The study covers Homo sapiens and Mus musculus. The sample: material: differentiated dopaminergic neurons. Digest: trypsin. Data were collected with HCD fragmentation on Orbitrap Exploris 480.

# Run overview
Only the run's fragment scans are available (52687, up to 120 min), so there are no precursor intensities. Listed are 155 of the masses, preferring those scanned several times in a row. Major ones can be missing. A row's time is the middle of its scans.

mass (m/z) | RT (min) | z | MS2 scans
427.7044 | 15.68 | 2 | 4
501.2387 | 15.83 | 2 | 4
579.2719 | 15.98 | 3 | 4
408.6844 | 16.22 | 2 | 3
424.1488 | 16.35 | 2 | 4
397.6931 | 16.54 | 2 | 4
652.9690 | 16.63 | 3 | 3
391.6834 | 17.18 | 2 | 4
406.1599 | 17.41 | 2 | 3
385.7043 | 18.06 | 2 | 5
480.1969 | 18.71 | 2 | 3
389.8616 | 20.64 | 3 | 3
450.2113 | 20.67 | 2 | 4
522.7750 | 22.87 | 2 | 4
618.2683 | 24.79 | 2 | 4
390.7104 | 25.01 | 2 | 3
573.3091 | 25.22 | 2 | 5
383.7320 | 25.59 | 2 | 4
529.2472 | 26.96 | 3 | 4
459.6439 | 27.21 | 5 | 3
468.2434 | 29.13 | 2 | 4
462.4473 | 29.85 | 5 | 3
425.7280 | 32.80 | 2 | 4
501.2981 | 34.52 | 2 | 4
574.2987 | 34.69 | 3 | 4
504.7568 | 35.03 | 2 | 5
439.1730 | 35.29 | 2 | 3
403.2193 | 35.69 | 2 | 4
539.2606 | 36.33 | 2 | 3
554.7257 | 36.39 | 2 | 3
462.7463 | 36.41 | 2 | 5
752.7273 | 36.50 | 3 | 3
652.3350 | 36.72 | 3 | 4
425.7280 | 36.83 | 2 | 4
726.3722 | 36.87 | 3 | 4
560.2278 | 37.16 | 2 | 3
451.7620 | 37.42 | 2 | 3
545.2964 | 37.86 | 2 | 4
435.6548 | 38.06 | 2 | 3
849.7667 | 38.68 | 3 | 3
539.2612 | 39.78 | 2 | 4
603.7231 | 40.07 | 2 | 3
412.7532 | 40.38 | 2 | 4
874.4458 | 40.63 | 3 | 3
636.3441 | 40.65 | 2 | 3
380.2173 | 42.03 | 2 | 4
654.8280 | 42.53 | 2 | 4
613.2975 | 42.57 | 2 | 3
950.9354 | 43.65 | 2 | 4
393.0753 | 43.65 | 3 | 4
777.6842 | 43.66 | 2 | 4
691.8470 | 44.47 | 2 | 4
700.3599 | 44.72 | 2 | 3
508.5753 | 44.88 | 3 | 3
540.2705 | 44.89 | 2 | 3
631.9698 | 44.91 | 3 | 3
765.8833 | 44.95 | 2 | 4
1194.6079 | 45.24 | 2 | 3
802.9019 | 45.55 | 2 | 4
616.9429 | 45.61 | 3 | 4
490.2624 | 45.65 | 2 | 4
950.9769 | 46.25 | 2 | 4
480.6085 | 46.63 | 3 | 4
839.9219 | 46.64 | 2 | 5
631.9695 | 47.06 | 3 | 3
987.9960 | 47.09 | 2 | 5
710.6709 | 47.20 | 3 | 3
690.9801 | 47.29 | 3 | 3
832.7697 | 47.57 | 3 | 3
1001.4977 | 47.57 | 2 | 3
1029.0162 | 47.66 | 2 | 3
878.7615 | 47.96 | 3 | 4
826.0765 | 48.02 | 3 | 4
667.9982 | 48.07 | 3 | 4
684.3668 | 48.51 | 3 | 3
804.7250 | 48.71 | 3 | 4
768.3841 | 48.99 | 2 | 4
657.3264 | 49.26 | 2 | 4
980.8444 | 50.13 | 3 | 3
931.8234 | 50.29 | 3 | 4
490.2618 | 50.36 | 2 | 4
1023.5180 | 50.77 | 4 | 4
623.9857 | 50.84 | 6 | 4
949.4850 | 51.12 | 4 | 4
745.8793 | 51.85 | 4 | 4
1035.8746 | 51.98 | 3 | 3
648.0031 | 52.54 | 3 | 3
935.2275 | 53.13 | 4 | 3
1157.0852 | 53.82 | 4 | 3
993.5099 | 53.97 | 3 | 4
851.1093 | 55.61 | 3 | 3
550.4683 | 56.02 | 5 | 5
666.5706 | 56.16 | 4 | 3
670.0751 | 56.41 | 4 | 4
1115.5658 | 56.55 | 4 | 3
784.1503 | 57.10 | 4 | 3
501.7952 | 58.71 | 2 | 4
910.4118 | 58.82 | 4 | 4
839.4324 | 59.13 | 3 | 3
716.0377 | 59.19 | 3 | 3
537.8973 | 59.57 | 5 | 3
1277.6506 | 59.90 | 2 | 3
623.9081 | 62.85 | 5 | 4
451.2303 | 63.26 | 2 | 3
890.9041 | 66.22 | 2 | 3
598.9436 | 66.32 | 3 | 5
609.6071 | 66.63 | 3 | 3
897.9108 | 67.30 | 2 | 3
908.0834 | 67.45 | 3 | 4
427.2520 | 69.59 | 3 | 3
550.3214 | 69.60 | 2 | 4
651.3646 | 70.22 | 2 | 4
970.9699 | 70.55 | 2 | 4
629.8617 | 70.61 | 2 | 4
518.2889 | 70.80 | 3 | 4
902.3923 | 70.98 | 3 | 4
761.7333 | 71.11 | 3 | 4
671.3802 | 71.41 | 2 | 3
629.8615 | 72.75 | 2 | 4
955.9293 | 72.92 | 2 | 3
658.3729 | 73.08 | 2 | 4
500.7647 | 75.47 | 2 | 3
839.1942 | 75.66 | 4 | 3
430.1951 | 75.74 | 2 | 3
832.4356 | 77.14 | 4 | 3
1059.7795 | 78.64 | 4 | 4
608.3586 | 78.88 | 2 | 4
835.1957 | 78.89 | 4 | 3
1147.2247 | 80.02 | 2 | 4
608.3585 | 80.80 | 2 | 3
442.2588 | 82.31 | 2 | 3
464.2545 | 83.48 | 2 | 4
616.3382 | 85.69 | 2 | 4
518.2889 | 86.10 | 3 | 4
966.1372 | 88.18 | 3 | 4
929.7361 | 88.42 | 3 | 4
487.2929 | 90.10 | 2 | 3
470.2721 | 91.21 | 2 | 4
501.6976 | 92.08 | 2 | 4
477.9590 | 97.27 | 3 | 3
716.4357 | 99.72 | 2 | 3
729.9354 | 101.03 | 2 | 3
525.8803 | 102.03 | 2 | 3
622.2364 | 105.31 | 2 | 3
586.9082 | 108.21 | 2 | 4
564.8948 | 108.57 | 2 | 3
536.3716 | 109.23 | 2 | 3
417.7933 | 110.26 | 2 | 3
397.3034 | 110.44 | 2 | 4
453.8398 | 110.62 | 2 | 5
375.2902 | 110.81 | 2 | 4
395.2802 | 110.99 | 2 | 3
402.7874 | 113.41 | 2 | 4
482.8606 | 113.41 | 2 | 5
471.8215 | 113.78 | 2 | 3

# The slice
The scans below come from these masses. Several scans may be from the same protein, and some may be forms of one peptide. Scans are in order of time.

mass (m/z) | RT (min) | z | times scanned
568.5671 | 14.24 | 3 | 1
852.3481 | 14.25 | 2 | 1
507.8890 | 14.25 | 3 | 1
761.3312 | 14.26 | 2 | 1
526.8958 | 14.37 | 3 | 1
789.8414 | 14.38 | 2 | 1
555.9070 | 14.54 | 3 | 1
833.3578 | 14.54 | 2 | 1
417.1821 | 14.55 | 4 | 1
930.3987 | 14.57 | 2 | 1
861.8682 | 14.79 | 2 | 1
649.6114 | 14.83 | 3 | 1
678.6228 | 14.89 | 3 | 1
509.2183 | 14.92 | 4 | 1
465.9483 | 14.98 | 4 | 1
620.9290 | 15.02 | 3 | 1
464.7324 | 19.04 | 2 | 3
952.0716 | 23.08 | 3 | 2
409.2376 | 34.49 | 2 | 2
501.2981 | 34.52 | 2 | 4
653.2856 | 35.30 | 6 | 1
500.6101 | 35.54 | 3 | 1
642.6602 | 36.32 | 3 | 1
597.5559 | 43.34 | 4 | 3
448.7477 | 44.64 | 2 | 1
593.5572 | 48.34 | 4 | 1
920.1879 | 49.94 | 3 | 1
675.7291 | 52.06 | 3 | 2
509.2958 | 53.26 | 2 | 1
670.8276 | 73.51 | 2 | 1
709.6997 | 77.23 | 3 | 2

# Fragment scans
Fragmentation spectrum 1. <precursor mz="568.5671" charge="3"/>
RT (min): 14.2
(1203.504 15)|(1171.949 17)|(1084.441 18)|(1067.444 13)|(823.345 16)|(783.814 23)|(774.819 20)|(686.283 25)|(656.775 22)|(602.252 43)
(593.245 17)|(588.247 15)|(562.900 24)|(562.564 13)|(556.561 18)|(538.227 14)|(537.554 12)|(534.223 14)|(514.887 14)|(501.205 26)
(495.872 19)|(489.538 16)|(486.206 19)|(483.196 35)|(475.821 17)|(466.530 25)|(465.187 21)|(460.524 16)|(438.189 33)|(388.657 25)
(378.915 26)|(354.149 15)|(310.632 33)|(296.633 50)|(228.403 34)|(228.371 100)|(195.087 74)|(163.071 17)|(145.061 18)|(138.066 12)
Top hit: HGSGSGHSSSHGQHGSGSG (0.99)
Protein: Hornerin (HRNR, Q86YZ3), a common contaminant
Peak annotations: 163.071 (y2), 501.205 (y6), 686.283 (y8), 823.345 (y9), 1084.441 (y12), 783.814 (y18²⁺), 195.087 (b2), 483.196 (b6), 310.632 (b7²⁺), 354.149 (b8²⁺), 538.227 (b12²⁺), 1203.504 (b13), 602.252 (b13²⁺), 145.061 (y2-H2O), 774.819 (y18-H2O²⁺), 465.187 (b6-H2O), 388.657 (b9-H2O²⁺), 593.245 (b13-H2O²⁺), 562.564 (p-H2O³⁺), 562.900 (p-NH3³⁺)

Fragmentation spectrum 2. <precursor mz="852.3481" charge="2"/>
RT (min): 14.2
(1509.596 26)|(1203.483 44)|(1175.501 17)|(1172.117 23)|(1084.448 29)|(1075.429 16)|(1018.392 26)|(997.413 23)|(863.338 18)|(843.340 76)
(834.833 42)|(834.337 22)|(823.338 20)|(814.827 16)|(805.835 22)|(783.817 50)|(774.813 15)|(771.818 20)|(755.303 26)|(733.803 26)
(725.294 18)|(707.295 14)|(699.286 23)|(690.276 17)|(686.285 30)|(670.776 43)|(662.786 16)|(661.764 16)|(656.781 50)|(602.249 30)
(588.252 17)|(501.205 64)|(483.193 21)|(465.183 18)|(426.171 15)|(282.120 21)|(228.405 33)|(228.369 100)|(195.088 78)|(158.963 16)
The same neutral mass as scan 1, at another charge and at about the same time. Shared peaks include that scan's b6, b13, b13²⁺, y6, y8, y9, y12 and y18²⁺.
Top hit: HGSGSGHSSSHGQHGSGSG (0.99)
Protein: Hornerin (HRNR, Q86YZ3), a common contaminant
Peak annotations: 501.205 (y6), 686.285 (y8), 823.338 (y9), 997.413 (y11), 1084.448 (y12), 1509.596 (y17), 755.303 (y17²⁺), 783.817 (y18²⁺), 195.088 (b2), 282.120 (b3), 426.171 (b5), 483.193 (b6), 707.295 (b8), 1018.392 (b11), 1075.429 (b12), 1203.483 (b13), 602.249 (b13²⁺), 670.776 (b14²⁺), 699.286 (b15²⁺), 814.827 (b18²⁺), 774.813 (y18-H2O²⁺), 465.183 (b6-H2O), 863.338 (b10-H2O), 661.764 (b14-H2O²⁺), 690.276 (b15-H2O²⁺), 733.803 (b16-H2O²⁺), 805.835 (b18-H2O²⁺), 843.340 (p-H2O²⁺)

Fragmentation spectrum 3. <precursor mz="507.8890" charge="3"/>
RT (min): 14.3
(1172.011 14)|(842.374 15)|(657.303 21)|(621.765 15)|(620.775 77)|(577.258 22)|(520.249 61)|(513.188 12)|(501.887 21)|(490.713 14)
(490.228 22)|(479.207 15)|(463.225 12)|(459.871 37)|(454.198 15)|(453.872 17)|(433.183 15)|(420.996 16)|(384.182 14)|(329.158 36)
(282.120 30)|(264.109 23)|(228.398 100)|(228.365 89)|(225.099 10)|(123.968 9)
Top hit: SGHSSSHGQHGSGSGR (0.90)
Protein: Hornerin (HRNR, Q86YZ3), a common contaminant
Peak annotations: 463.225 (y5), 520.249 (y6), 657.303 (y7), 329.158 (y7²⁺), 842.374 (y9), 490.228 (y10²⁺), 577.258 (y12²⁺), 620.775 (y13²⁺), 459.871 (y14³⁺), 282.120 (b3), 433.183 (b9²⁺), 384.182 (y8-H2O²⁺), 264.109 (b3-H2O), 501.887 (p-H2O³⁺), 225.099 (internal-HS)

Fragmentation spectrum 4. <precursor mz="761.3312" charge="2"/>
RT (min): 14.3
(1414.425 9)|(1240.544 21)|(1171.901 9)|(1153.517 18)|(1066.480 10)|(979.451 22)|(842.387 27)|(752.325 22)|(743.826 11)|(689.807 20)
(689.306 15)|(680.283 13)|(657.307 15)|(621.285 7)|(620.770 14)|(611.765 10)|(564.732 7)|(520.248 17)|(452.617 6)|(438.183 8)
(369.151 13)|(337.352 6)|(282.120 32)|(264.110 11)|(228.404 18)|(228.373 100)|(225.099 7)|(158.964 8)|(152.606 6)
The same neutral mass as scan 3, at another charge and at about the same time. The peaks in common include scan 3's b3, y6, y7, y9 and y13²⁺.
Top hit: SGHSSSHGQHGSGSGR (0.99)
Protein: Hornerin (HRNR, Q86YZ3), a common contaminant
Peak annotations: 520.248 (y6), 657.307 (y7), 842.387 (y9), 979.451 (y10), 1066.480 (y11), 1153.517 (y12), 1240.544 (y13), 620.770 (y13²⁺), 689.306 (y14²⁺), 282.120 (b3), 369.151 (b4), 611.765 (y13-H2O²⁺), 264.110 (b3-H2O), 564.732 (b12-H2O²⁺), 752.325 (p-H2O²⁺), 225.099 (internal-HS), 689.807 (y14²⁺ isotope)

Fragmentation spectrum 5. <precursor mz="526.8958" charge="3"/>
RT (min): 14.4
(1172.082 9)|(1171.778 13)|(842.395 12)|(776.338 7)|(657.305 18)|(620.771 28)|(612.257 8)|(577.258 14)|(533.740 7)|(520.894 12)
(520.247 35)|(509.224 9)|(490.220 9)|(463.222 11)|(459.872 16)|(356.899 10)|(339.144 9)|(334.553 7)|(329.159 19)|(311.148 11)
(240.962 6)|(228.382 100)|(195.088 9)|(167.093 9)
Relative to scan 4, the neutral mass is about 57.02 Da heavier. Recurring here: that scan's y6, y7, y9 and y13²⁺. Shifted by that mass: scan 4's b3 to 339.144 (b4 here).
Top hit: GSGHSSSHGQHGSGSGR (0.99)
Protein: Hornerin (HRNR, Q86YZ3), a common contaminant
Peak annotations: 463.222 (y5), 520.247 (y6), 657.305 (y7), 329.159 (y7²⁺), 842.395 (y9), 490.220 (y10²⁺), 533.740 (y11²⁺), 577.258 (y12²⁺), 620.771 (y13²⁺), 459.872 (y14³⁺), 339.144 (b4), 612.257 (y13-NH3²⁺), 311.148 (a4), 520.894 (p-H2O³⁺), 167.093 (internal-GH-CO), 195.088 (internal-GH)

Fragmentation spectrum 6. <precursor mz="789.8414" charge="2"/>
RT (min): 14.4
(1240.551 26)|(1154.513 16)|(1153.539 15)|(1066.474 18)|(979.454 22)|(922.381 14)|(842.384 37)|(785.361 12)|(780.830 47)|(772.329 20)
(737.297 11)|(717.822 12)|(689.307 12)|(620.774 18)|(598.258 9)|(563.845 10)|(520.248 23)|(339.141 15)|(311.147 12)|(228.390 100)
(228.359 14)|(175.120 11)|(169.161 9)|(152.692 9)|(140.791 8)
The same neutral mass as scan 5, at another charge and at about the same time. Shared peaks include that scan's b4, y6, y9 and y13²⁺.
Top hit: GSGHSSSHGQHGSGSGR (0.99)
Protein: Hornerin (HRNR, Q86YZ3), a common contaminant
Peak annotations: 175.120 (y1), 520.248 (y6), 785.361 (y8), 842.384 (y9), 979.454 (y10), 1066.474 (y11), 1240.551 (y13), 620.774 (y13²⁺), 689.307 (y14²⁺), 717.822 (y15²⁺), 339.141 (b4), 737.297 (b8), 922.381 (b10), 311.147 (a4), 780.830 (p-H2O²⁺)

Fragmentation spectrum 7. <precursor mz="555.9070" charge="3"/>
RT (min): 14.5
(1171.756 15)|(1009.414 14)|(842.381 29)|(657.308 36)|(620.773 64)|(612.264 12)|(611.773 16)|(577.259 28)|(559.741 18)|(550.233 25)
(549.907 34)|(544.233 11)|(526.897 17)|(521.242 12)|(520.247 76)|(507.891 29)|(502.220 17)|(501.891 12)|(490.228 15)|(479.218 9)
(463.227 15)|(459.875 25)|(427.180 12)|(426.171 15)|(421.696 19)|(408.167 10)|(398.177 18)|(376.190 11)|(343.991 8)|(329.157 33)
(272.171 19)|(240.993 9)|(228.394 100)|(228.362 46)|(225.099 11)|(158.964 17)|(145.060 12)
Relative to scan 6, the neutral mass is about 87.03 Da heavier. Recurring here: that scan's y6, y9 and y13²⁺. Moved by the same mass: that scan's b4 to 426.171 (b5 here), b10 to 1009.414 (b11 here).
Top hit: SGSGHSSSHGQHGSGSGR (0.99)
Protein: Hornerin (HRNR, Q86YZ3), a common contaminant
Peak annotations: 376.190 (y4), 463.227 (y5), 520.247 (y6), 657.308 (y7), 329.157 (y7²⁺), 842.381 (y9), 421.696 (y9²⁺), 490.228 (y10²⁺), 577.259 (y12²⁺), 620.773 (y13²⁺), 507.891 (y16³⁺), 526.897 (y17³⁺), 145.060 (b2), 426.171 (b5), 1009.414 (b11), 611.773 (y13-H2O²⁺), 612.264 (y13-NH3²⁺), 408.167 (b5-H2O), 398.177 (a5), 549.907 (p-H2O³⁺), 550.233 (p-NH3³⁺), 225.099 (internal-HS)

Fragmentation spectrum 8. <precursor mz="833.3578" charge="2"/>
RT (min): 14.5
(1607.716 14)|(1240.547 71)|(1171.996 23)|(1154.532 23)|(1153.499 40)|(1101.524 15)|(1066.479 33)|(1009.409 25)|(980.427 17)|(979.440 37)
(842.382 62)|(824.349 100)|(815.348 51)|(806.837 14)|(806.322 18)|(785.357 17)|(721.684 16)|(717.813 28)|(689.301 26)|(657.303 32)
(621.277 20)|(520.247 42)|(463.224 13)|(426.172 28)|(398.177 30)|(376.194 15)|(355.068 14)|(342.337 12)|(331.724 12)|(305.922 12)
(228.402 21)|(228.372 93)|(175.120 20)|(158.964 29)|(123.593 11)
The same neutral mass as scan 7, in a different charge state and at about the same time. Recurring here: scan 7's b5, b11, y4, y5, y6, y7 and y9.
Top hit: SGSGHSSSHGQHGSGSGR (0.99)
Protein: Hornerin (HRNR, Q86YZ3), a common contaminant
Peak annotations: 175.120 (y1), 376.194 (y4), 463.224 (y5), 520.247 (y6), 657.303 (y7), 785.357 (y8), 842.382 (y9), 979.440 (y10), 1066.479 (y11), 1153.499 (y12), 1240.547 (y13), 689.301 (y14²⁺), 717.813 (y15²⁺), 426.172 (b5), 1009.409 (b11), 806.322 (b9-H2O), 398.177 (a5), 824.349 (p-H2O²⁺)

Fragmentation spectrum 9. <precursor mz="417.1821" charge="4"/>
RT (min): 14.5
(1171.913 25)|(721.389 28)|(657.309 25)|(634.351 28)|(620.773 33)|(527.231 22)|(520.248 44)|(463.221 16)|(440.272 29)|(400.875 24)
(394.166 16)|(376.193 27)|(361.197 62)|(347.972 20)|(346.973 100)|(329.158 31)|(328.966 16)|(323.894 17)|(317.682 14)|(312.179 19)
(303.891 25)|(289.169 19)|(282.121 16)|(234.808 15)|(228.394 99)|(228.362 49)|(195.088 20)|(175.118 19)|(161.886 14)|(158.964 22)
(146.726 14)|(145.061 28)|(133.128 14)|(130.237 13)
The same neutral mass as scan 7, at another charge and at about the same time. Recurring here: scan 7's b2, y4, y5, y6, y7, y7²⁺ and y13²⁺.
Top hit: SGSGHSSSHGQHGSGSGR (0.90)
Protein: Hornerin (HRNR, Q86YZ3), a common contaminant
Peak annotations: 175.118 (y1), 376.193 (y4), 463.221 (y5), 520.248 (y6), 657.309 (y7), 329.158 (y7²⁺), 620.773 (y13²⁺), 145.061 (b2), 282.121 (internal-SGH)

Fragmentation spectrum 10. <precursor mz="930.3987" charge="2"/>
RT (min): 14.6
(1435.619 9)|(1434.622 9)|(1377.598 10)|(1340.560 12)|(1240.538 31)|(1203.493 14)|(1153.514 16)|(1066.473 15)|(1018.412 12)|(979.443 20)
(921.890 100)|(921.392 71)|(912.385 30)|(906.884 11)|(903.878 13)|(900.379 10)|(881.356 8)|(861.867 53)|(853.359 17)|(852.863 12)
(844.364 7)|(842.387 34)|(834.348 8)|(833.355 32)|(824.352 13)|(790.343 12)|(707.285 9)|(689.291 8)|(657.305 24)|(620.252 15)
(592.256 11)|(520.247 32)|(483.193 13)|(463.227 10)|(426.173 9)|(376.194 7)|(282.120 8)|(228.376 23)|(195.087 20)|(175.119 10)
Relative to scan 2, the neutral mass is about 156.10 Da heavier. The peaks in common include that scan's b2, b3, b5, b6, b8, b11 and b13. Moved by the same mass: scan 2's y6 to 657.305 (y7 here), y8 to 842.387 (y9 here), y9 to 979.443 (y10 here), y11 to 1153.514 (y12 here), y12 to 1240.538 (y13 here).
Top hit: HGSGSGHSSSHGQHGSGSGR (0.99)
Protein: Hornerin (HRNR, Q86YZ3), a common contaminant
Peak annotations: 175.119 (y1), 376.194 (y4), 463.227 (y5), 520.247 (y6), 657.305 (y7), 842.387 (y9), 979.443 (y10), 1066.473 (y11), 1153.514 (y12), 1240.538 (y13), 1377.598 (y14), 1434.622 (y15), 833.355 (y18²⁺), 861.867 (y19²⁺), 195.087 (b2), 282.120 (b3), 426.173 (b5), 483.193 (b6), 620.252 (b7), 707.285 (b8), 881.356 (b10), 1018.412 (b11), 1203.493 (b13), 1340.560 (b14), 824.352 (y18-H2O²⁺), 852.863 (y19-H2O²⁺), 853.359 (y19-NH3²⁺), 592.256 (a7), 921.392 (p-H2O²⁺), 921.890 (p-NH3²⁺), 1435.619 (y15 isotope)

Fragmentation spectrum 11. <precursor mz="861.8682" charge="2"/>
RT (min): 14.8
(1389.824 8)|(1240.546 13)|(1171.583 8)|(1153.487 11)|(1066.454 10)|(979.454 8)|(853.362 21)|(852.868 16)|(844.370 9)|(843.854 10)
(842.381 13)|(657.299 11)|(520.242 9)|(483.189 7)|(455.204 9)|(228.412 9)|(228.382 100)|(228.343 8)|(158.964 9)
Against scan 8, this peptide measures about 57.02 Da heavier. Shared peaks include that scan's y6, y7, y9, y10, y12 and y13. Shifted by that mass: scan 8's b5 to 483.189 (b6 here).
Top hit: GSGSGHSSSHGQHGSGSGR (0.90)
Protein: Hornerin (HRNR, Q86YZ3), a common contaminant
Peak annotations: 520.242 (y6), 657.299 (y7), 842.381 (y9), 979.454 (y10), 1066.454 (y11), 1153.487 (y12), 1240.546 (y13), 483.189 (b6), 852.868 (p-H2O²⁺), 853.362 (p-NH3²⁺)

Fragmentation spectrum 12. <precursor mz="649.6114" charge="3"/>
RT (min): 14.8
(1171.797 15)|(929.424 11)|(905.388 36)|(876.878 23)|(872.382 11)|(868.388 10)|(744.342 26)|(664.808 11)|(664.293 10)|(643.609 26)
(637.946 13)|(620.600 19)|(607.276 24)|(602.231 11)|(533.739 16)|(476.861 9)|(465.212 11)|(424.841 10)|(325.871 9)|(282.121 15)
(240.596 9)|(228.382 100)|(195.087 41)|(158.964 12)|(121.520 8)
Against scan 10, this peptide measures about 87.03 Da heavier. Recurring here: that scan's b2 and b3. Shifted by that mass, divided by the ion's charge: scan 10's y6 to 607.276 (y7 here), y7 to 744.342 (y8 here), y9 to 929.424 (y10 here), y18²⁺ to 876.878 (y19²⁺ here), y19²⁺ to 905.388 (y20²⁺ here).
Top hit: HGSGSGHSSSHGQHGSGSGRS (0.90)
Protein: Hornerin (HRNR, Q86YZ3), a common contaminant
Peak annotations: 607.276 (y7), 744.342 (y8), 929.424 (y10), 465.212 (y10²⁺), 533.739 (y11²⁺), 664.293 (y14²⁺), 876.878 (y19²⁺), 905.388 (y20²⁺), 195.087 (b2), 282.121 (b3), 643.609 (p-H2O³⁺)

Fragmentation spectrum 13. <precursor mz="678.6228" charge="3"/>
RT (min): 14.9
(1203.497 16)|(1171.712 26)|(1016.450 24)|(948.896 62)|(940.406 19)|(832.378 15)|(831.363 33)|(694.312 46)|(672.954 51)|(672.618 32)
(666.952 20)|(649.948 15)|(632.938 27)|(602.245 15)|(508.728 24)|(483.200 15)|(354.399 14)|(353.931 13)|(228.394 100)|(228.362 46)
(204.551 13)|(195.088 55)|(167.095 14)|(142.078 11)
Compared with scan 12, this peptide measures about 87.03 Da heavier. Recurring here: that scan's b2. Shifted by that mass, divided by the ion's charge: that scan's y7 to 694.312 (y8 here), y8 to 831.363 (y9 here), y10 to 1016.450 (y11 here), y10²⁺ to 508.728 (y11²⁺ here), y20²⁺ to 948.896 (y21²⁺ here).
Top hit: HGSGSGHSSSHGQHGSGSGRSS (0.90)
Protein: Hornerin (HRNR, Q86YZ3), a common contaminant
Peak annotations: 694.312 (y8), 831.363 (y9), 1016.450 (y11), 508.728 (y11²⁺), 948.896 (y21²⁺), 632.938 (y21³⁺), 195.088 (b2), 483.200 (b6), 1203.497 (b13), 602.245 (b13²⁺), 167.095 (a2), 672.618 (p-H2O³⁺), 672.954 (p-NH3³⁺)

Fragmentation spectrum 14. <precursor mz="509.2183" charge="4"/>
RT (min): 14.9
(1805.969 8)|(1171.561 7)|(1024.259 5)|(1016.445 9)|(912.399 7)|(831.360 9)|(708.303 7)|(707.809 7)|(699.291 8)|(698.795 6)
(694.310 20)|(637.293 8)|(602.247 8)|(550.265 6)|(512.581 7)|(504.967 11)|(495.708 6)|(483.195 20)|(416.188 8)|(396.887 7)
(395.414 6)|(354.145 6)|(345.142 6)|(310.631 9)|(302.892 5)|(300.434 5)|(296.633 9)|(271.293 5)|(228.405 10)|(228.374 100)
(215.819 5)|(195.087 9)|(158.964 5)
The same neutral mass as scan 13, in a different charge state and at about the same time. The peaks in common include scan 13's b2, b6, b13²⁺, y8, y9 and y11.
Top hit: HGSGSGHSSSHGQHGSGSGRSS (0.90)
Protein: Hornerin (HRNR, Q86YZ3), a common contaminant
Peak annotations: 550.265 (y6), 637.293 (y7), 694.310 (y8), 831.360 (y9), 416.188 (y9²⁺), 1016.445 (y11), 707.809 (y15²⁺), 195.087 (b2), 483.195 (b6), 310.631 (b7²⁺), 354.145 (b8²⁺), 602.247 (b13²⁺), 699.291 (b15²⁺), 698.795 (y15-H2O²⁺), 345.142 (b8-H2O²⁺), 912.399 (b20-H2O²⁺), 504.967 (p-NH3⁴⁺)

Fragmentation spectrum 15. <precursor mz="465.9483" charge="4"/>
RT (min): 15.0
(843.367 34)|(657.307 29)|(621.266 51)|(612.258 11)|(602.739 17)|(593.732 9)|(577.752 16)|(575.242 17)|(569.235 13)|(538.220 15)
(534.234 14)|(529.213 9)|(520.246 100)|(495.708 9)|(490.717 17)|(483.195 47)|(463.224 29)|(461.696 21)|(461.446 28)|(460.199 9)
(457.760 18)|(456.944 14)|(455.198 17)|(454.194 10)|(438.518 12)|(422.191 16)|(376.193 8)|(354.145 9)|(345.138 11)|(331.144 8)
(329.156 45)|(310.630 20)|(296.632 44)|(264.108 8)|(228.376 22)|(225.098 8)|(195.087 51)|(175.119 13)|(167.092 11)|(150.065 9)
Compared with scan 10, this peptide measures about 0.98 Da heavier. Recurring here: scan 10's b2, b6, y1, y4, y5, y6 and y7. Shifted by that mass: that scan's y9 to 843.367.
Top hit: HGSGSGHSSSHGQ[+0.9840]HGSGSGR (0.98)
Protein: Hornerin (HRNR, Q86YZ3), a common contaminant
Peak annotations: 175.119 (y1), 376.193 (y4), 463.224 (y5), 520.246 (y6), 657.307 (y7), 329.156 (y7²⁺), 843.367 (y9), 422.191 (y9²⁺), 490.717 (y10²⁺), 534.234 (y11²⁺), 577.752 (y12²⁺), 621.266 (y13²⁺), 460.199 (y14³⁺), 575.242 (y19³⁺), 195.087 (b2), 483.195 (b6), 310.630 (b7²⁺), 354.145 (b8²⁺), 538.220 (b12²⁺), 602.739 (b13²⁺), 569.235 (y12-NH3²⁺), 612.258 (y13-H2O²⁺), 264.108 (b3-H2O), 345.138 (b8-H2O²⁺), 529.213 (b12-H2O²⁺), 593.732 (b13-H2O²⁺), 167.092 (a2), 455.198 (a6), 461.446 (p-H2O⁴⁺), 461.696 (p-NH3⁴⁺), 225.098 (internal-HS)

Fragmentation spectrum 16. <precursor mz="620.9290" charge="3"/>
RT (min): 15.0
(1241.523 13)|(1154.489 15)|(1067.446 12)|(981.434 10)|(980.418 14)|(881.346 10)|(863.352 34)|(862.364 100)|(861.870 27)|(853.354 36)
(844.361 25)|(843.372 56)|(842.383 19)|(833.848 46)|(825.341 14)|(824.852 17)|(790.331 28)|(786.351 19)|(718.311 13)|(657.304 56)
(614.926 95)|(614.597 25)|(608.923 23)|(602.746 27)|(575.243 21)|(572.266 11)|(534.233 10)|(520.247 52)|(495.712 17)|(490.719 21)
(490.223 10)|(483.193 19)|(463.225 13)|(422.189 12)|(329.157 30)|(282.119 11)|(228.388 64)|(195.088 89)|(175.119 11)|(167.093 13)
The same neutral mass as scan 15, in a different charge state and at about the same time. Shared peaks include that scan's y6, y7, y7²⁺, y9, y9²⁺, y10²⁺, y11²⁺ and y19³⁺.
Top hit: HGSGSGHSSSHGQ[+0.9840]HGSGSGR (0.99)
Protein: Hornerin (HRNR, Q86YZ3), a common contaminant
Peak annotations: 175.119 (y1), 463.225 (y5), 520.247 (y6), 657.304 (y7), 329.157 (y7²⁺), 786.351 (y8), 843.372 (y9), 422.189 (y9²⁺), 980.418 (y10), 490.719 (y10²⁺), 1067.446 (y11), 534.233 (y11²⁺), 1154.489 (y12), 1241.523 (y13), 718.311 (y15²⁺), 790.331 (y17²⁺), 833.848 (y18²⁺), 862.364 (y19²⁺), 575.243 (y19³⁺), 195.088 (b2), 282.119 (b3), 483.193 (b6), 881.346 (b10), 602.746 (b13²⁺), 824.852 (y18-H2O²⁺), 825.341 (y18-NH3²⁺), 853.354 (y19-H2O²⁺), 167.093 (a2), 614.926 (p-H2O³⁺)

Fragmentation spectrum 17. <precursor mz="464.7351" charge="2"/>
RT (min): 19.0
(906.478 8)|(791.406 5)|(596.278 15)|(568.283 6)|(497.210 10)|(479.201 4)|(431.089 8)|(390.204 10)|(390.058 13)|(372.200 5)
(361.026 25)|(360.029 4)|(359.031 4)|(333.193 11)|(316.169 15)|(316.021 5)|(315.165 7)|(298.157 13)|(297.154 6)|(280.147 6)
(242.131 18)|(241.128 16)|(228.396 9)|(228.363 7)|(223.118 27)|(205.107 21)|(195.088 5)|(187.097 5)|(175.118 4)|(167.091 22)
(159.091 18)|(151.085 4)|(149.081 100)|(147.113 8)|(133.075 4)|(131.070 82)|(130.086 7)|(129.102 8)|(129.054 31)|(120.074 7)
Top hit: HGSSQVWK (0.85)
Protein: Filaggrin-2 (FLG2, Q5D862), a common contaminant
Peak annotations: 147.113 (y1), 333.193 (y2), 791.406 (y7), 195.088 (b2), 497.210 (b5), 596.278 (b6), 129.102 (y1-H2O), 130.086 (y1-NH3), 316.169 (y2-NH3), 479.201 (b5-H2O), 167.091 (a2), 568.283 (a6), 297.154 (internal-SQV-H2O), 315.165 (internal-SQV), 159.091 (immonium W)

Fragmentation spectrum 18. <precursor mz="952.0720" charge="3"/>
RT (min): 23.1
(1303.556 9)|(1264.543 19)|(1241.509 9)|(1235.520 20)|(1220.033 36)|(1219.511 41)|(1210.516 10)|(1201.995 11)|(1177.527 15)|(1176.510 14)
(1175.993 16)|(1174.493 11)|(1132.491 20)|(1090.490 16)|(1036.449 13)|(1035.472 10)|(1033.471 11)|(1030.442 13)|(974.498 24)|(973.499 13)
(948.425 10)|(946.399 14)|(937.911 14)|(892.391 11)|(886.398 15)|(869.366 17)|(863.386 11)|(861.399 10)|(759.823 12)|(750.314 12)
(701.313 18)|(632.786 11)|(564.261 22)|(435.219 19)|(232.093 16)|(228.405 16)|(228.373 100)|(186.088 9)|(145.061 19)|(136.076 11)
Top hit: SGSGQSSGFGQHGSGSGQSSGFGQHESGSGK (0.99)
Protein: Filaggrin-2 (FLG2, Q5D862), a common contaminant
Peak annotations: 435.219 (y5), 564.261 (y6), 701.313 (y7), 886.398 (y9), 1033.471 (y10), 1090.490 (y11), 1177.527 (y12), 1264.543 (y13), 632.786 (y13²⁺), 869.366 (y19²⁺), 937.911 (y20²⁺), 1030.442 (y22²⁺), 1132.491 (y24²⁺), 1175.993 (y25²⁺), 1219.511 (y26²⁺), 145.061 (b2), 232.093 (b3), 1174.493 (b13), 1210.516 (b26²⁺), 759.823 (y16-H2O²⁺), 1303.556 (y28-NH3²⁺), 1201.995 (b26-NH3²⁺), 946.399 (p-NH3³⁺), 186.088 (internal-GQ)

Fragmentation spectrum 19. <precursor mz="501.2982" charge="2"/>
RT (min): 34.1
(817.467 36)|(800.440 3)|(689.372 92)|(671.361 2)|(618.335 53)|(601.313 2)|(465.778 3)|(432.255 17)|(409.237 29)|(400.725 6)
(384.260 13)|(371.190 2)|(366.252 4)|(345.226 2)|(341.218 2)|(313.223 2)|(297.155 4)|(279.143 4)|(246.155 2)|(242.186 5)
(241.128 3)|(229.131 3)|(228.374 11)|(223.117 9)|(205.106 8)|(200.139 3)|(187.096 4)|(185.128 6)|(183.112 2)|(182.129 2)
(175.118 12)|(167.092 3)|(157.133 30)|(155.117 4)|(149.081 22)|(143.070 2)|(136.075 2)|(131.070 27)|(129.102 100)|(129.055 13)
Top hit: ALKAWSVAR (0.99)
Protein: Albumin (ALB, P02769, Bos taurus), a common contaminant
Peak annotations: 175.118 (y1), 246.155 (y2), 345.226 (y3), 432.255 (y4), 618.335 (y5), 689.372 (y6), 817.467 (y7), 409.237 (y7²⁺), 465.778 (y8²⁺), 185.128 (b2), 313.223 (b3), 384.260 (b4), 229.131 (y2-NH3), 601.313 (y5-NH3), 671.361 (y6-H2O), 800.440 (y7-NH3), 400.725 (y7-NH3²⁺), 366.252 (b4-H2O), 157.133 (a2), 200.139 (internal-KA), 242.186 (internal-LK)

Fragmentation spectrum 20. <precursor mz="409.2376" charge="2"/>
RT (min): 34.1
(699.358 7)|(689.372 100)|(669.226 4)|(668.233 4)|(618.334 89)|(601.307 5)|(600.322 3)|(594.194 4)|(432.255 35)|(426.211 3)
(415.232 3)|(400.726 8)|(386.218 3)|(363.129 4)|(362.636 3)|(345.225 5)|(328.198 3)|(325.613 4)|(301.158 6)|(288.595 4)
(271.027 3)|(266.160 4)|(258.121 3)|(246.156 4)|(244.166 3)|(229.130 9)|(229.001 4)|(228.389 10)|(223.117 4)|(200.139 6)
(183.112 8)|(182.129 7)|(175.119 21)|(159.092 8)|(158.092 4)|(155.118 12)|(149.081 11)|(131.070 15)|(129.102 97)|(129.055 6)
Against scan 19, the neutral mass is about 184.12 Da lighter. The peaks in common include scan 19's y1, y2, y3, y4, y5 and y6. Moved by the same mass: that scan's b4 to 200.139 (b2 here).
Top hit: KAWSVAR (0.99)
Protein: Albumin (ALB, P02769, Bos taurus), a common contaminant
Peak annotations: 175.119 (y1), 246.156 (y2), 345.225 (y3), 432.255 (y4), 618.334 (y5), 689.372 (y6), 200.139 (b2), 386.218 (b3), 158.092 (y1-NH3), 229.130 (y2-NH3), 328.198 (y3-NH3), 415.232 (y4-NH3), 600.322 (y5-H2O), 601.307 (y5-NH3), 301.158 (y5-NH3²⁺), 182.129 (b2-H2O), 183.112 (b2-NH3), 400.726 (p-NH3²⁺), 258.121 (internal-AW), 159.092 (immonium W)

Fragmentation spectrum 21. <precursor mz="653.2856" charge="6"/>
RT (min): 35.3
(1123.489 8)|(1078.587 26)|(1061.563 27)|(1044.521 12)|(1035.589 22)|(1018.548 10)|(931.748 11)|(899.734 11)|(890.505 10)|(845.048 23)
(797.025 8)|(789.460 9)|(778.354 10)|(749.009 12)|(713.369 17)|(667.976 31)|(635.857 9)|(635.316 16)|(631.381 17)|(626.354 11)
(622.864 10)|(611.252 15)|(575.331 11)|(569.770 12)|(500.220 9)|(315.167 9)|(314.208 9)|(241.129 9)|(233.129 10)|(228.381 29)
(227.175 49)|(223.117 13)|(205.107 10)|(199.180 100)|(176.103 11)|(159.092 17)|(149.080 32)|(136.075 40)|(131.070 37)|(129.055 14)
Top hit: HGSGSGQSSSYSPYGSGSGWSSSRGPYESGSGHSSGLGHR (0.60)
Protein: Hornerin (HRNR, Q86YZ3), a common contaminant, if the peptide is right
Peak annotations: 713.369 (y7), 569.770 (y12²⁺), 667.976 (y20³⁺), 749.009 (y22³⁺), 797.025 (y24³⁺), 845.048 (y26³⁺), 931.748 (y28³⁺), 611.252 (b7), 233.129 (y4-NH3²⁺), 315.167 (internal-SGLG), 136.075 (immonium Y), 159.092 (immonium W)

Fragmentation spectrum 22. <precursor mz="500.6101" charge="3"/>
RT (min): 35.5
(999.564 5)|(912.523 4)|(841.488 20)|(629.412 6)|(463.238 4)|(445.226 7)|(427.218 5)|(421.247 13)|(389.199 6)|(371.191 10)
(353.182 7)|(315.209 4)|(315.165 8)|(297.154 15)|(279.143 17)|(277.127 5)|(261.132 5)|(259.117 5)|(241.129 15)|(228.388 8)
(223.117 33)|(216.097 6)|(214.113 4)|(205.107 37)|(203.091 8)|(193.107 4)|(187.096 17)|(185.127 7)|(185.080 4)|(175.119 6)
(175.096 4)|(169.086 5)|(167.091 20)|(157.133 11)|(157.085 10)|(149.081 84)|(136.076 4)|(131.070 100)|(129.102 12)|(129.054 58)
Top hit: LATNTSAPDLKNVR (0.90)
Protein: Microtubule-associated protein 4 (MAP4, P27816)
Peak annotations: 175.119 (y1), 629.412 (y5), 315.209 (y5²⁺), 841.488 (y7), 421.247 (y7²⁺), 912.523 (y8), 999.564 (y9), 185.127 (b2), 157.133 (a2)

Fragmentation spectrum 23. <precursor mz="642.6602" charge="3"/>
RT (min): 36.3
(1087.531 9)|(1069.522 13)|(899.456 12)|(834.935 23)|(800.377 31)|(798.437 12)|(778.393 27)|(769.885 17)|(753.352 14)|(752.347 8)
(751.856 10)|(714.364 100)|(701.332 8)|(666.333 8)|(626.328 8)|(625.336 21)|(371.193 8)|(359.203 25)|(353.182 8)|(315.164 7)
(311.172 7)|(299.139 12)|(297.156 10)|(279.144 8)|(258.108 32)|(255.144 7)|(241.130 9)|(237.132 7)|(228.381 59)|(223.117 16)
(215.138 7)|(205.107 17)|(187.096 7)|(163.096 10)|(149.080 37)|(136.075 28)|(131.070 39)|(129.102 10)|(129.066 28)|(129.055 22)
Top hit: GAELQPSRPTSLSQDSPR (0.90)
Protein: Protein-glutamine gamma-glutamyltransferase 5 (TGM5, O43548)
Peak annotations: 359.203 (y3), 1087.531 (y10), 714.364 (y13²⁺), 778.393 (y14²⁺), 834.935 (y15²⁺), 899.456 (y16²⁺), 129.066 (b2), 258.108 (b3), 371.193 (b4), 255.144 (y2-NH3), 1069.522 (y10-H2O), 769.885 (y14-NH3²⁺), 353.182 (b4-H2O), 626.328 (internal-PSRPTS)

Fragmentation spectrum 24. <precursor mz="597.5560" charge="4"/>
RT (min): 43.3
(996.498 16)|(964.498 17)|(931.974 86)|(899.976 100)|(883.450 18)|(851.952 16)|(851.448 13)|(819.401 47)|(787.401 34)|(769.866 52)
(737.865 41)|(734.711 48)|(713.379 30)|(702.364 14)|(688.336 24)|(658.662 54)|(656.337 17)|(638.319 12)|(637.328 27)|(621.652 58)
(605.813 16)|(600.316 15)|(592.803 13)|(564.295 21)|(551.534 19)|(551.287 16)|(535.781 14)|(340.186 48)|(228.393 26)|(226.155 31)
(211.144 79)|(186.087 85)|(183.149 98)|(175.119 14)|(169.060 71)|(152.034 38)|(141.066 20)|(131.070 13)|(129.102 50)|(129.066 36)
Top hit: GQPLEPKVYTM[+15.9949]GPPREELSSR (0.99)
Peak annotations: 175.119 (y1), 535.781 (y9²⁺), 564.295 (y10²⁺), 688.336 (y12²⁺), 769.866 (y13²⁺), 819.401 (y14²⁺), 883.450 (y15²⁺), 931.974 (y16²⁺), 621.652 (y16³⁺), 996.498 (y17²⁺), 702.364 (y18³⁺), 734.711 (y19³⁺), 551.287 (y19⁴⁺), 186.087 (b2), 656.337 (y12-CH4SO²⁺), 737.865 (y13-CH4SO²⁺), 787.401 (y14-CH4SO²⁺), 851.448 (y15-CH4SO²⁺), 899.976 (y16-CH4SO²⁺), 964.498 (y17-CH4SO²⁺), 169.060 (b2-NH3), 340.186 (internal-PLE), 551.534 (y19⁴⁺ isotope), 851.952 (y15-CH4SO²⁺ isotope)

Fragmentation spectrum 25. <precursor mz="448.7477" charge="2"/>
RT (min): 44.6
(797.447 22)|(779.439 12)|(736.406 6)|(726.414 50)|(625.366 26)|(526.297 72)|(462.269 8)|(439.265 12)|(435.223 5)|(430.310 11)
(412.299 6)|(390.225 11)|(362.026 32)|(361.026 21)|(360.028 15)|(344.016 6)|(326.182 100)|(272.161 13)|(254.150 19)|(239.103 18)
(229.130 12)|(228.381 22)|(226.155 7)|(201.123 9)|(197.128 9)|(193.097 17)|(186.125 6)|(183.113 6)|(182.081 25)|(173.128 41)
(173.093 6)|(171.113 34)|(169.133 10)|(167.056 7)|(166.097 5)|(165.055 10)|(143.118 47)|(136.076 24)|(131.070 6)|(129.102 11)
Top hit: GKIYPVGY (0.70)
Protein: Corneodesmosin (CDSN, Q15517), a common contaminant, if the peptide is right
Peak annotations: 182.081 (y1), 239.103 (y2), 435.223 (y4), 186.125 (b2), 462.269 (b4), 136.076 (immonium Y)

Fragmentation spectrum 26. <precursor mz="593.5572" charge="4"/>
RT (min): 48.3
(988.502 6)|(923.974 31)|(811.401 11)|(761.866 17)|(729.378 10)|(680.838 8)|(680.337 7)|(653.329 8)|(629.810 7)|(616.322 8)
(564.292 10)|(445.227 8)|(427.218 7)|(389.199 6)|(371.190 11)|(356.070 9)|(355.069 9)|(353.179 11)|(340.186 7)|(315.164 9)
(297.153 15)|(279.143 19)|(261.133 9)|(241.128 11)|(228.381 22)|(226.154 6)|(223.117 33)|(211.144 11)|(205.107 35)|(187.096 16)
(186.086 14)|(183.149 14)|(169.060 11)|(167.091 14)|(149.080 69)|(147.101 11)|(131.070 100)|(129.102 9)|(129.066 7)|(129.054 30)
Against scan 24, this peptide measures about 16.00 Da lighter. Recurring here: scan 24's b2 and y10²⁺. Shifted by that mass, divided by the ion's charge: scan 24's y12²⁺ to 680.337, y13²⁺ to 761.866, y14²⁺ to 811.401, y16²⁺ to 923.974, y16³⁺ to 616.322.
Top hit: GQPLEPKVYTMGPPREELSSR (0.90)
Peak annotations: 564.292 (y10²⁺), 629.810 (y11²⁺), 680.337 (y12²⁺), 761.866 (y13²⁺), 811.401 (y14²⁺), 923.974 (y16²⁺), 616.322 (y16³⁺), 988.502 (y17²⁺), 729.378 (y19³⁺), 186.086 (b2), 169.060 (b2-NH3), 340.186 (internal-PLE), 680.838 (y12²⁺ isotope)

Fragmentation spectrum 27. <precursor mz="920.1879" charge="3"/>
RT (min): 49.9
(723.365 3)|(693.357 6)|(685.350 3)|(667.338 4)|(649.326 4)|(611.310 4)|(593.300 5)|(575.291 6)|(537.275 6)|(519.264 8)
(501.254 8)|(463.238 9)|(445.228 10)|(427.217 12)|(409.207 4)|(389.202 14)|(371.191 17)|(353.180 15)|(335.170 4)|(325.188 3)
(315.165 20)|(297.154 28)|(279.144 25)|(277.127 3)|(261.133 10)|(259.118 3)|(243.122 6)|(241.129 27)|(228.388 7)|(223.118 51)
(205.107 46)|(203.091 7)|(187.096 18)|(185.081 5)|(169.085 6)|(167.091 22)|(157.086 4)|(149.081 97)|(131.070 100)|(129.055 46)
Top hit: no peptide assigned

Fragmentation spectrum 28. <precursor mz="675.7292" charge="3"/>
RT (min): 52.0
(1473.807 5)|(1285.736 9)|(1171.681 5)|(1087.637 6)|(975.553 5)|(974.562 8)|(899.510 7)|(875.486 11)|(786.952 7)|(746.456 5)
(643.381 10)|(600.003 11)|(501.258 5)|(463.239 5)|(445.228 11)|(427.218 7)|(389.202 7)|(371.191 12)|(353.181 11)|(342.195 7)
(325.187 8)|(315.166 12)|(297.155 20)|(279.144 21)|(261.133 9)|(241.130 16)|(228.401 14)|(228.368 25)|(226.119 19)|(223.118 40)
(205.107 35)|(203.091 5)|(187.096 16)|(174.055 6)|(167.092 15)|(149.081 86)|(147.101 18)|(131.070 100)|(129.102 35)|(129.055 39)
Top hit: KVPQVSTPTLVEVSRSLGK (0.90)
Protein: Albumin (ALB, P02769, Bos taurus), a common contaminant
Peak annotations: 746.456 (y7), 875.486 (y8), 974.562 (y9), 1087.637 (y10), 1285.736 (y12), 643.381 (y12²⁺), 1473.807 (y14), 786.952 (y15²⁺), 899.510 (y17²⁺), 600.003 (y17³⁺), 129.102 (y1-H2O), 1171.681 (y11-NH3)

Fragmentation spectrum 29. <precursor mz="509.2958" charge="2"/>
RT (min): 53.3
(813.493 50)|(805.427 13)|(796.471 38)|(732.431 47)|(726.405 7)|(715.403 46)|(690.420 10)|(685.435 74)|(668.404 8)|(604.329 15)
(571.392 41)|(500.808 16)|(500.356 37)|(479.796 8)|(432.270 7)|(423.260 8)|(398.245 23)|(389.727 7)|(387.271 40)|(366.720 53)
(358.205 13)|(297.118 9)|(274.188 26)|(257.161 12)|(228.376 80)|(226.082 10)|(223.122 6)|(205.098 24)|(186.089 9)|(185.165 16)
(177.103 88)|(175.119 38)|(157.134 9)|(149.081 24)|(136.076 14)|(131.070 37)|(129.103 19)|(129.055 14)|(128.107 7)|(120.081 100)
Top hit: GFQNALIVR (0.85); else GFQNAILVR (0.15)
Leucine and isoleucine cannot be told apart here.
Protein: Albumin (ALB, P02769, Bos taurus), a common contaminant
Peak annotations for the leading candidate: 175.119 (y1), 274.188 (y2), 387.271 (y3), 500.356 (y4), 571.392 (y5), 685.435 (y6), 813.493 (y7), 205.098 (b2), 257.161 (y2-NH3), 668.404 (y6-NH3), 796.471 (y7-NH3), 177.103 (a2), 186.089 (internal-NA), 120.081 (immonium F)

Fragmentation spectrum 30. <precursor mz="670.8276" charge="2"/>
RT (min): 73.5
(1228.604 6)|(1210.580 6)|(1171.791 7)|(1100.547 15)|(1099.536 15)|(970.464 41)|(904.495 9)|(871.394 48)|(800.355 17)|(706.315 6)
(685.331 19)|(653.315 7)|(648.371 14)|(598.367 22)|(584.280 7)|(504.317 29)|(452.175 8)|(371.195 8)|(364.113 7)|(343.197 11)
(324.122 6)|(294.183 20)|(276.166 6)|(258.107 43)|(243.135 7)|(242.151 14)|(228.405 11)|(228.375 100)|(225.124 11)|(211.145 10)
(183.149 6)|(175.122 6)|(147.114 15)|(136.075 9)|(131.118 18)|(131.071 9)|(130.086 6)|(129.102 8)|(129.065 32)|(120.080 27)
Top hit: GAEIVADTFRDF (0.99)
Protein: Putative hydrolase DDAH2 (DDAH2, O95865)
Peak annotations: 584.280 (y4), 685.331 (y5), 800.355 (y6), 871.394 (y7), 970.464 (y8), 129.065 (b2), 258.107 (b3), 371.195 (b4), 343.197 (a4), 120.080 (immonium F)

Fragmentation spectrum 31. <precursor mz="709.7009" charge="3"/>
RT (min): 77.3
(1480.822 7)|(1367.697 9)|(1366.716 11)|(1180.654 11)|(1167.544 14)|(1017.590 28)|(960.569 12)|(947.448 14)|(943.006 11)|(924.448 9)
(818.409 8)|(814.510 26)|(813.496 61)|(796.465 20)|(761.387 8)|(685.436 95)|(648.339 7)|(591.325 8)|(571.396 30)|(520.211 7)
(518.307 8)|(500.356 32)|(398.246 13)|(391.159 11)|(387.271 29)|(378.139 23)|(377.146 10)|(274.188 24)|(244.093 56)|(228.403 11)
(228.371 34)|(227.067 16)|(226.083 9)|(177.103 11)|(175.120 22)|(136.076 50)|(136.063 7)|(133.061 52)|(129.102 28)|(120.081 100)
Compared with scan 29, the neutral mass is about 1109.50 Da heavier. The peaks in common include scan 29's y1, y2, y3, y4, y5, y6 and y7.
Top hit: DQFEKLGEYGFQNALIVR (0.99)
Protein: Albumin (ALB, P02769, Bos taurus), a common contaminant
Peak annotations: 175.120 (y1), 274.188 (y2), 387.271 (y3), 500.356 (y4), 571.396 (y5), 685.436 (y6), 813.496 (y7), 960.569 (y8), 1017.590 (y9), 1180.654 (y10), 1366.716 (y12), 244.093 (b2), 391.159 (b3), 520.211 (b4), 761.387 (b6), 818.409 (b7), 947.448 (b8), 1167.544 (b10), 796.465 (y7-NH3), 226.083 (b2-H2O), 227.067 (b2-NH3), 120.081 (immonium F), 136.076 (immonium Y)

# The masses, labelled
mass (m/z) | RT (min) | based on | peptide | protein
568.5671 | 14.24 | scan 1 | HGSGSGHSSSHGQHGSGSG | HRNR, a contaminant
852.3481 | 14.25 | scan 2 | HGSGSGHSSSHGQHGSGSG | HRNR, a contaminant
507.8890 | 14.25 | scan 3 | SGHSSSHGQHGSGSGR | HRNR, a contaminant
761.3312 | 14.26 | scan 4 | SGHSSSHGQHGSGSGR | HRNR, a contaminant
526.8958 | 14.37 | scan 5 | GSGHSSSHGQHGSGSGR | HRNR, a contaminant
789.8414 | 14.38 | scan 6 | GSGHSSSHGQHGSGSGR | HRNR, a contaminant
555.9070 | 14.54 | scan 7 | SGSGHSSSHGQHGSGSGR | HRNR, a contaminant
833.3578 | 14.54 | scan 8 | SGSGHSSSHGQHGSGSGR | HRNR, a contaminant
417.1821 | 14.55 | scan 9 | SGSGHSSSHGQHGSGSGR | HRNR, a contaminant
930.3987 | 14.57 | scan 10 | HGSGSGHSSSHGQHGSGSGR | HRNR, a contaminant
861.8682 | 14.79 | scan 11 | GSGSGHSSSHGQHGSGSGR | HRNR, a contaminant
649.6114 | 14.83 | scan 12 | HGSGSGHSSSHGQHGSGSGRS | HRNR, a contaminant
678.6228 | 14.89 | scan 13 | HGSGSGHSSSHGQHGSGSGRSS | HRNR, a contaminant
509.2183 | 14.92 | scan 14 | HGSGSGHSSSHGQHGSGSGRSS | HRNR, a contaminant
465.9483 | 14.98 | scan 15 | HGSGSGHSSSHGQ[+0.9840]HGSGSGR | HRNR, a contaminant
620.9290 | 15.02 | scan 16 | HGSGSGHSSSHGQ[+0.9840]HGSGSGR | HRNR, a contaminant
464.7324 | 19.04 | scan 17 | HGSSQVWK | FLG2, a contaminant
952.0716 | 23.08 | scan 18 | SGSGQSSGFGQHGSGSGQSSGFGQHESGSGK | FLG2, a contaminant
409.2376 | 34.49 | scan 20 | KAWSVAR | ALB of Bos taurus, a contaminant
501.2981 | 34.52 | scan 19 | ALKAWSVAR | ALB of Bos taurus, a contaminant
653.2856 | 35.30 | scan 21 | HGSGSGQSSSYSPYGSGSGWSSSRGPYESGSGHSSGLGHR (uncertain) | HRNR, a contaminant, if the peptide is right
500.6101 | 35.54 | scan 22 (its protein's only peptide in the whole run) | LATNTSAPDLKNVR | MAP4 (rests on one peptide)
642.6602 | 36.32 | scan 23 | GAELQPSRPTSLSQDSPR | TGM5
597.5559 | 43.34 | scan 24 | GQPLEPKVYTM[+15.9949]GPPREELSSR | -
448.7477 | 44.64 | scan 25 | GKIYPVGY (uncertain) | CDSN, a contaminant, if the peptide is right
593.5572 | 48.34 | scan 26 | GQPLEPKVYTMGPPREELSSR | -
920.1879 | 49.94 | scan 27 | no label | -
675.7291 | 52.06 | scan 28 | KVPQVSTPTLVEVSRSLGK | ALB of Bos taurus, a contaminant
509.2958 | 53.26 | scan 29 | GFQNALIVR | ALB of Bos taurus, a contaminant
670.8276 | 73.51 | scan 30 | GAEIVADTFRDF | DDAH2
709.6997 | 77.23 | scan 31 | DQFEKLGEYGFQNALIVR | ALB of Bos taurus, a contaminant

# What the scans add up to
- Scans 1, 2, 3, 4, 5, 6, 7, 8, 9, 10, 11, 12, 13, 14, 15 and 16: 8 peptides of Hornerin (HRNR, Q86YZ3), a common contaminant. These scans cover residues 2188-2209 of its 2850 residues. Scan 21 may belong here too.
- Scans 17 and 18: 2 peptides of Filaggrin-2 (FLG2, Q5D862), a common contaminant. These scans cover residues 953-983 and 2338-2345 of its 2391 residues.
- Scans 19, 20, 28, 29 and 31: 5 peptides of Albumin (ALB, P02769, Bos taurus), a common contaminant. These scans cover residues 233-241, 416-433 and 437-455 of its 607 residues.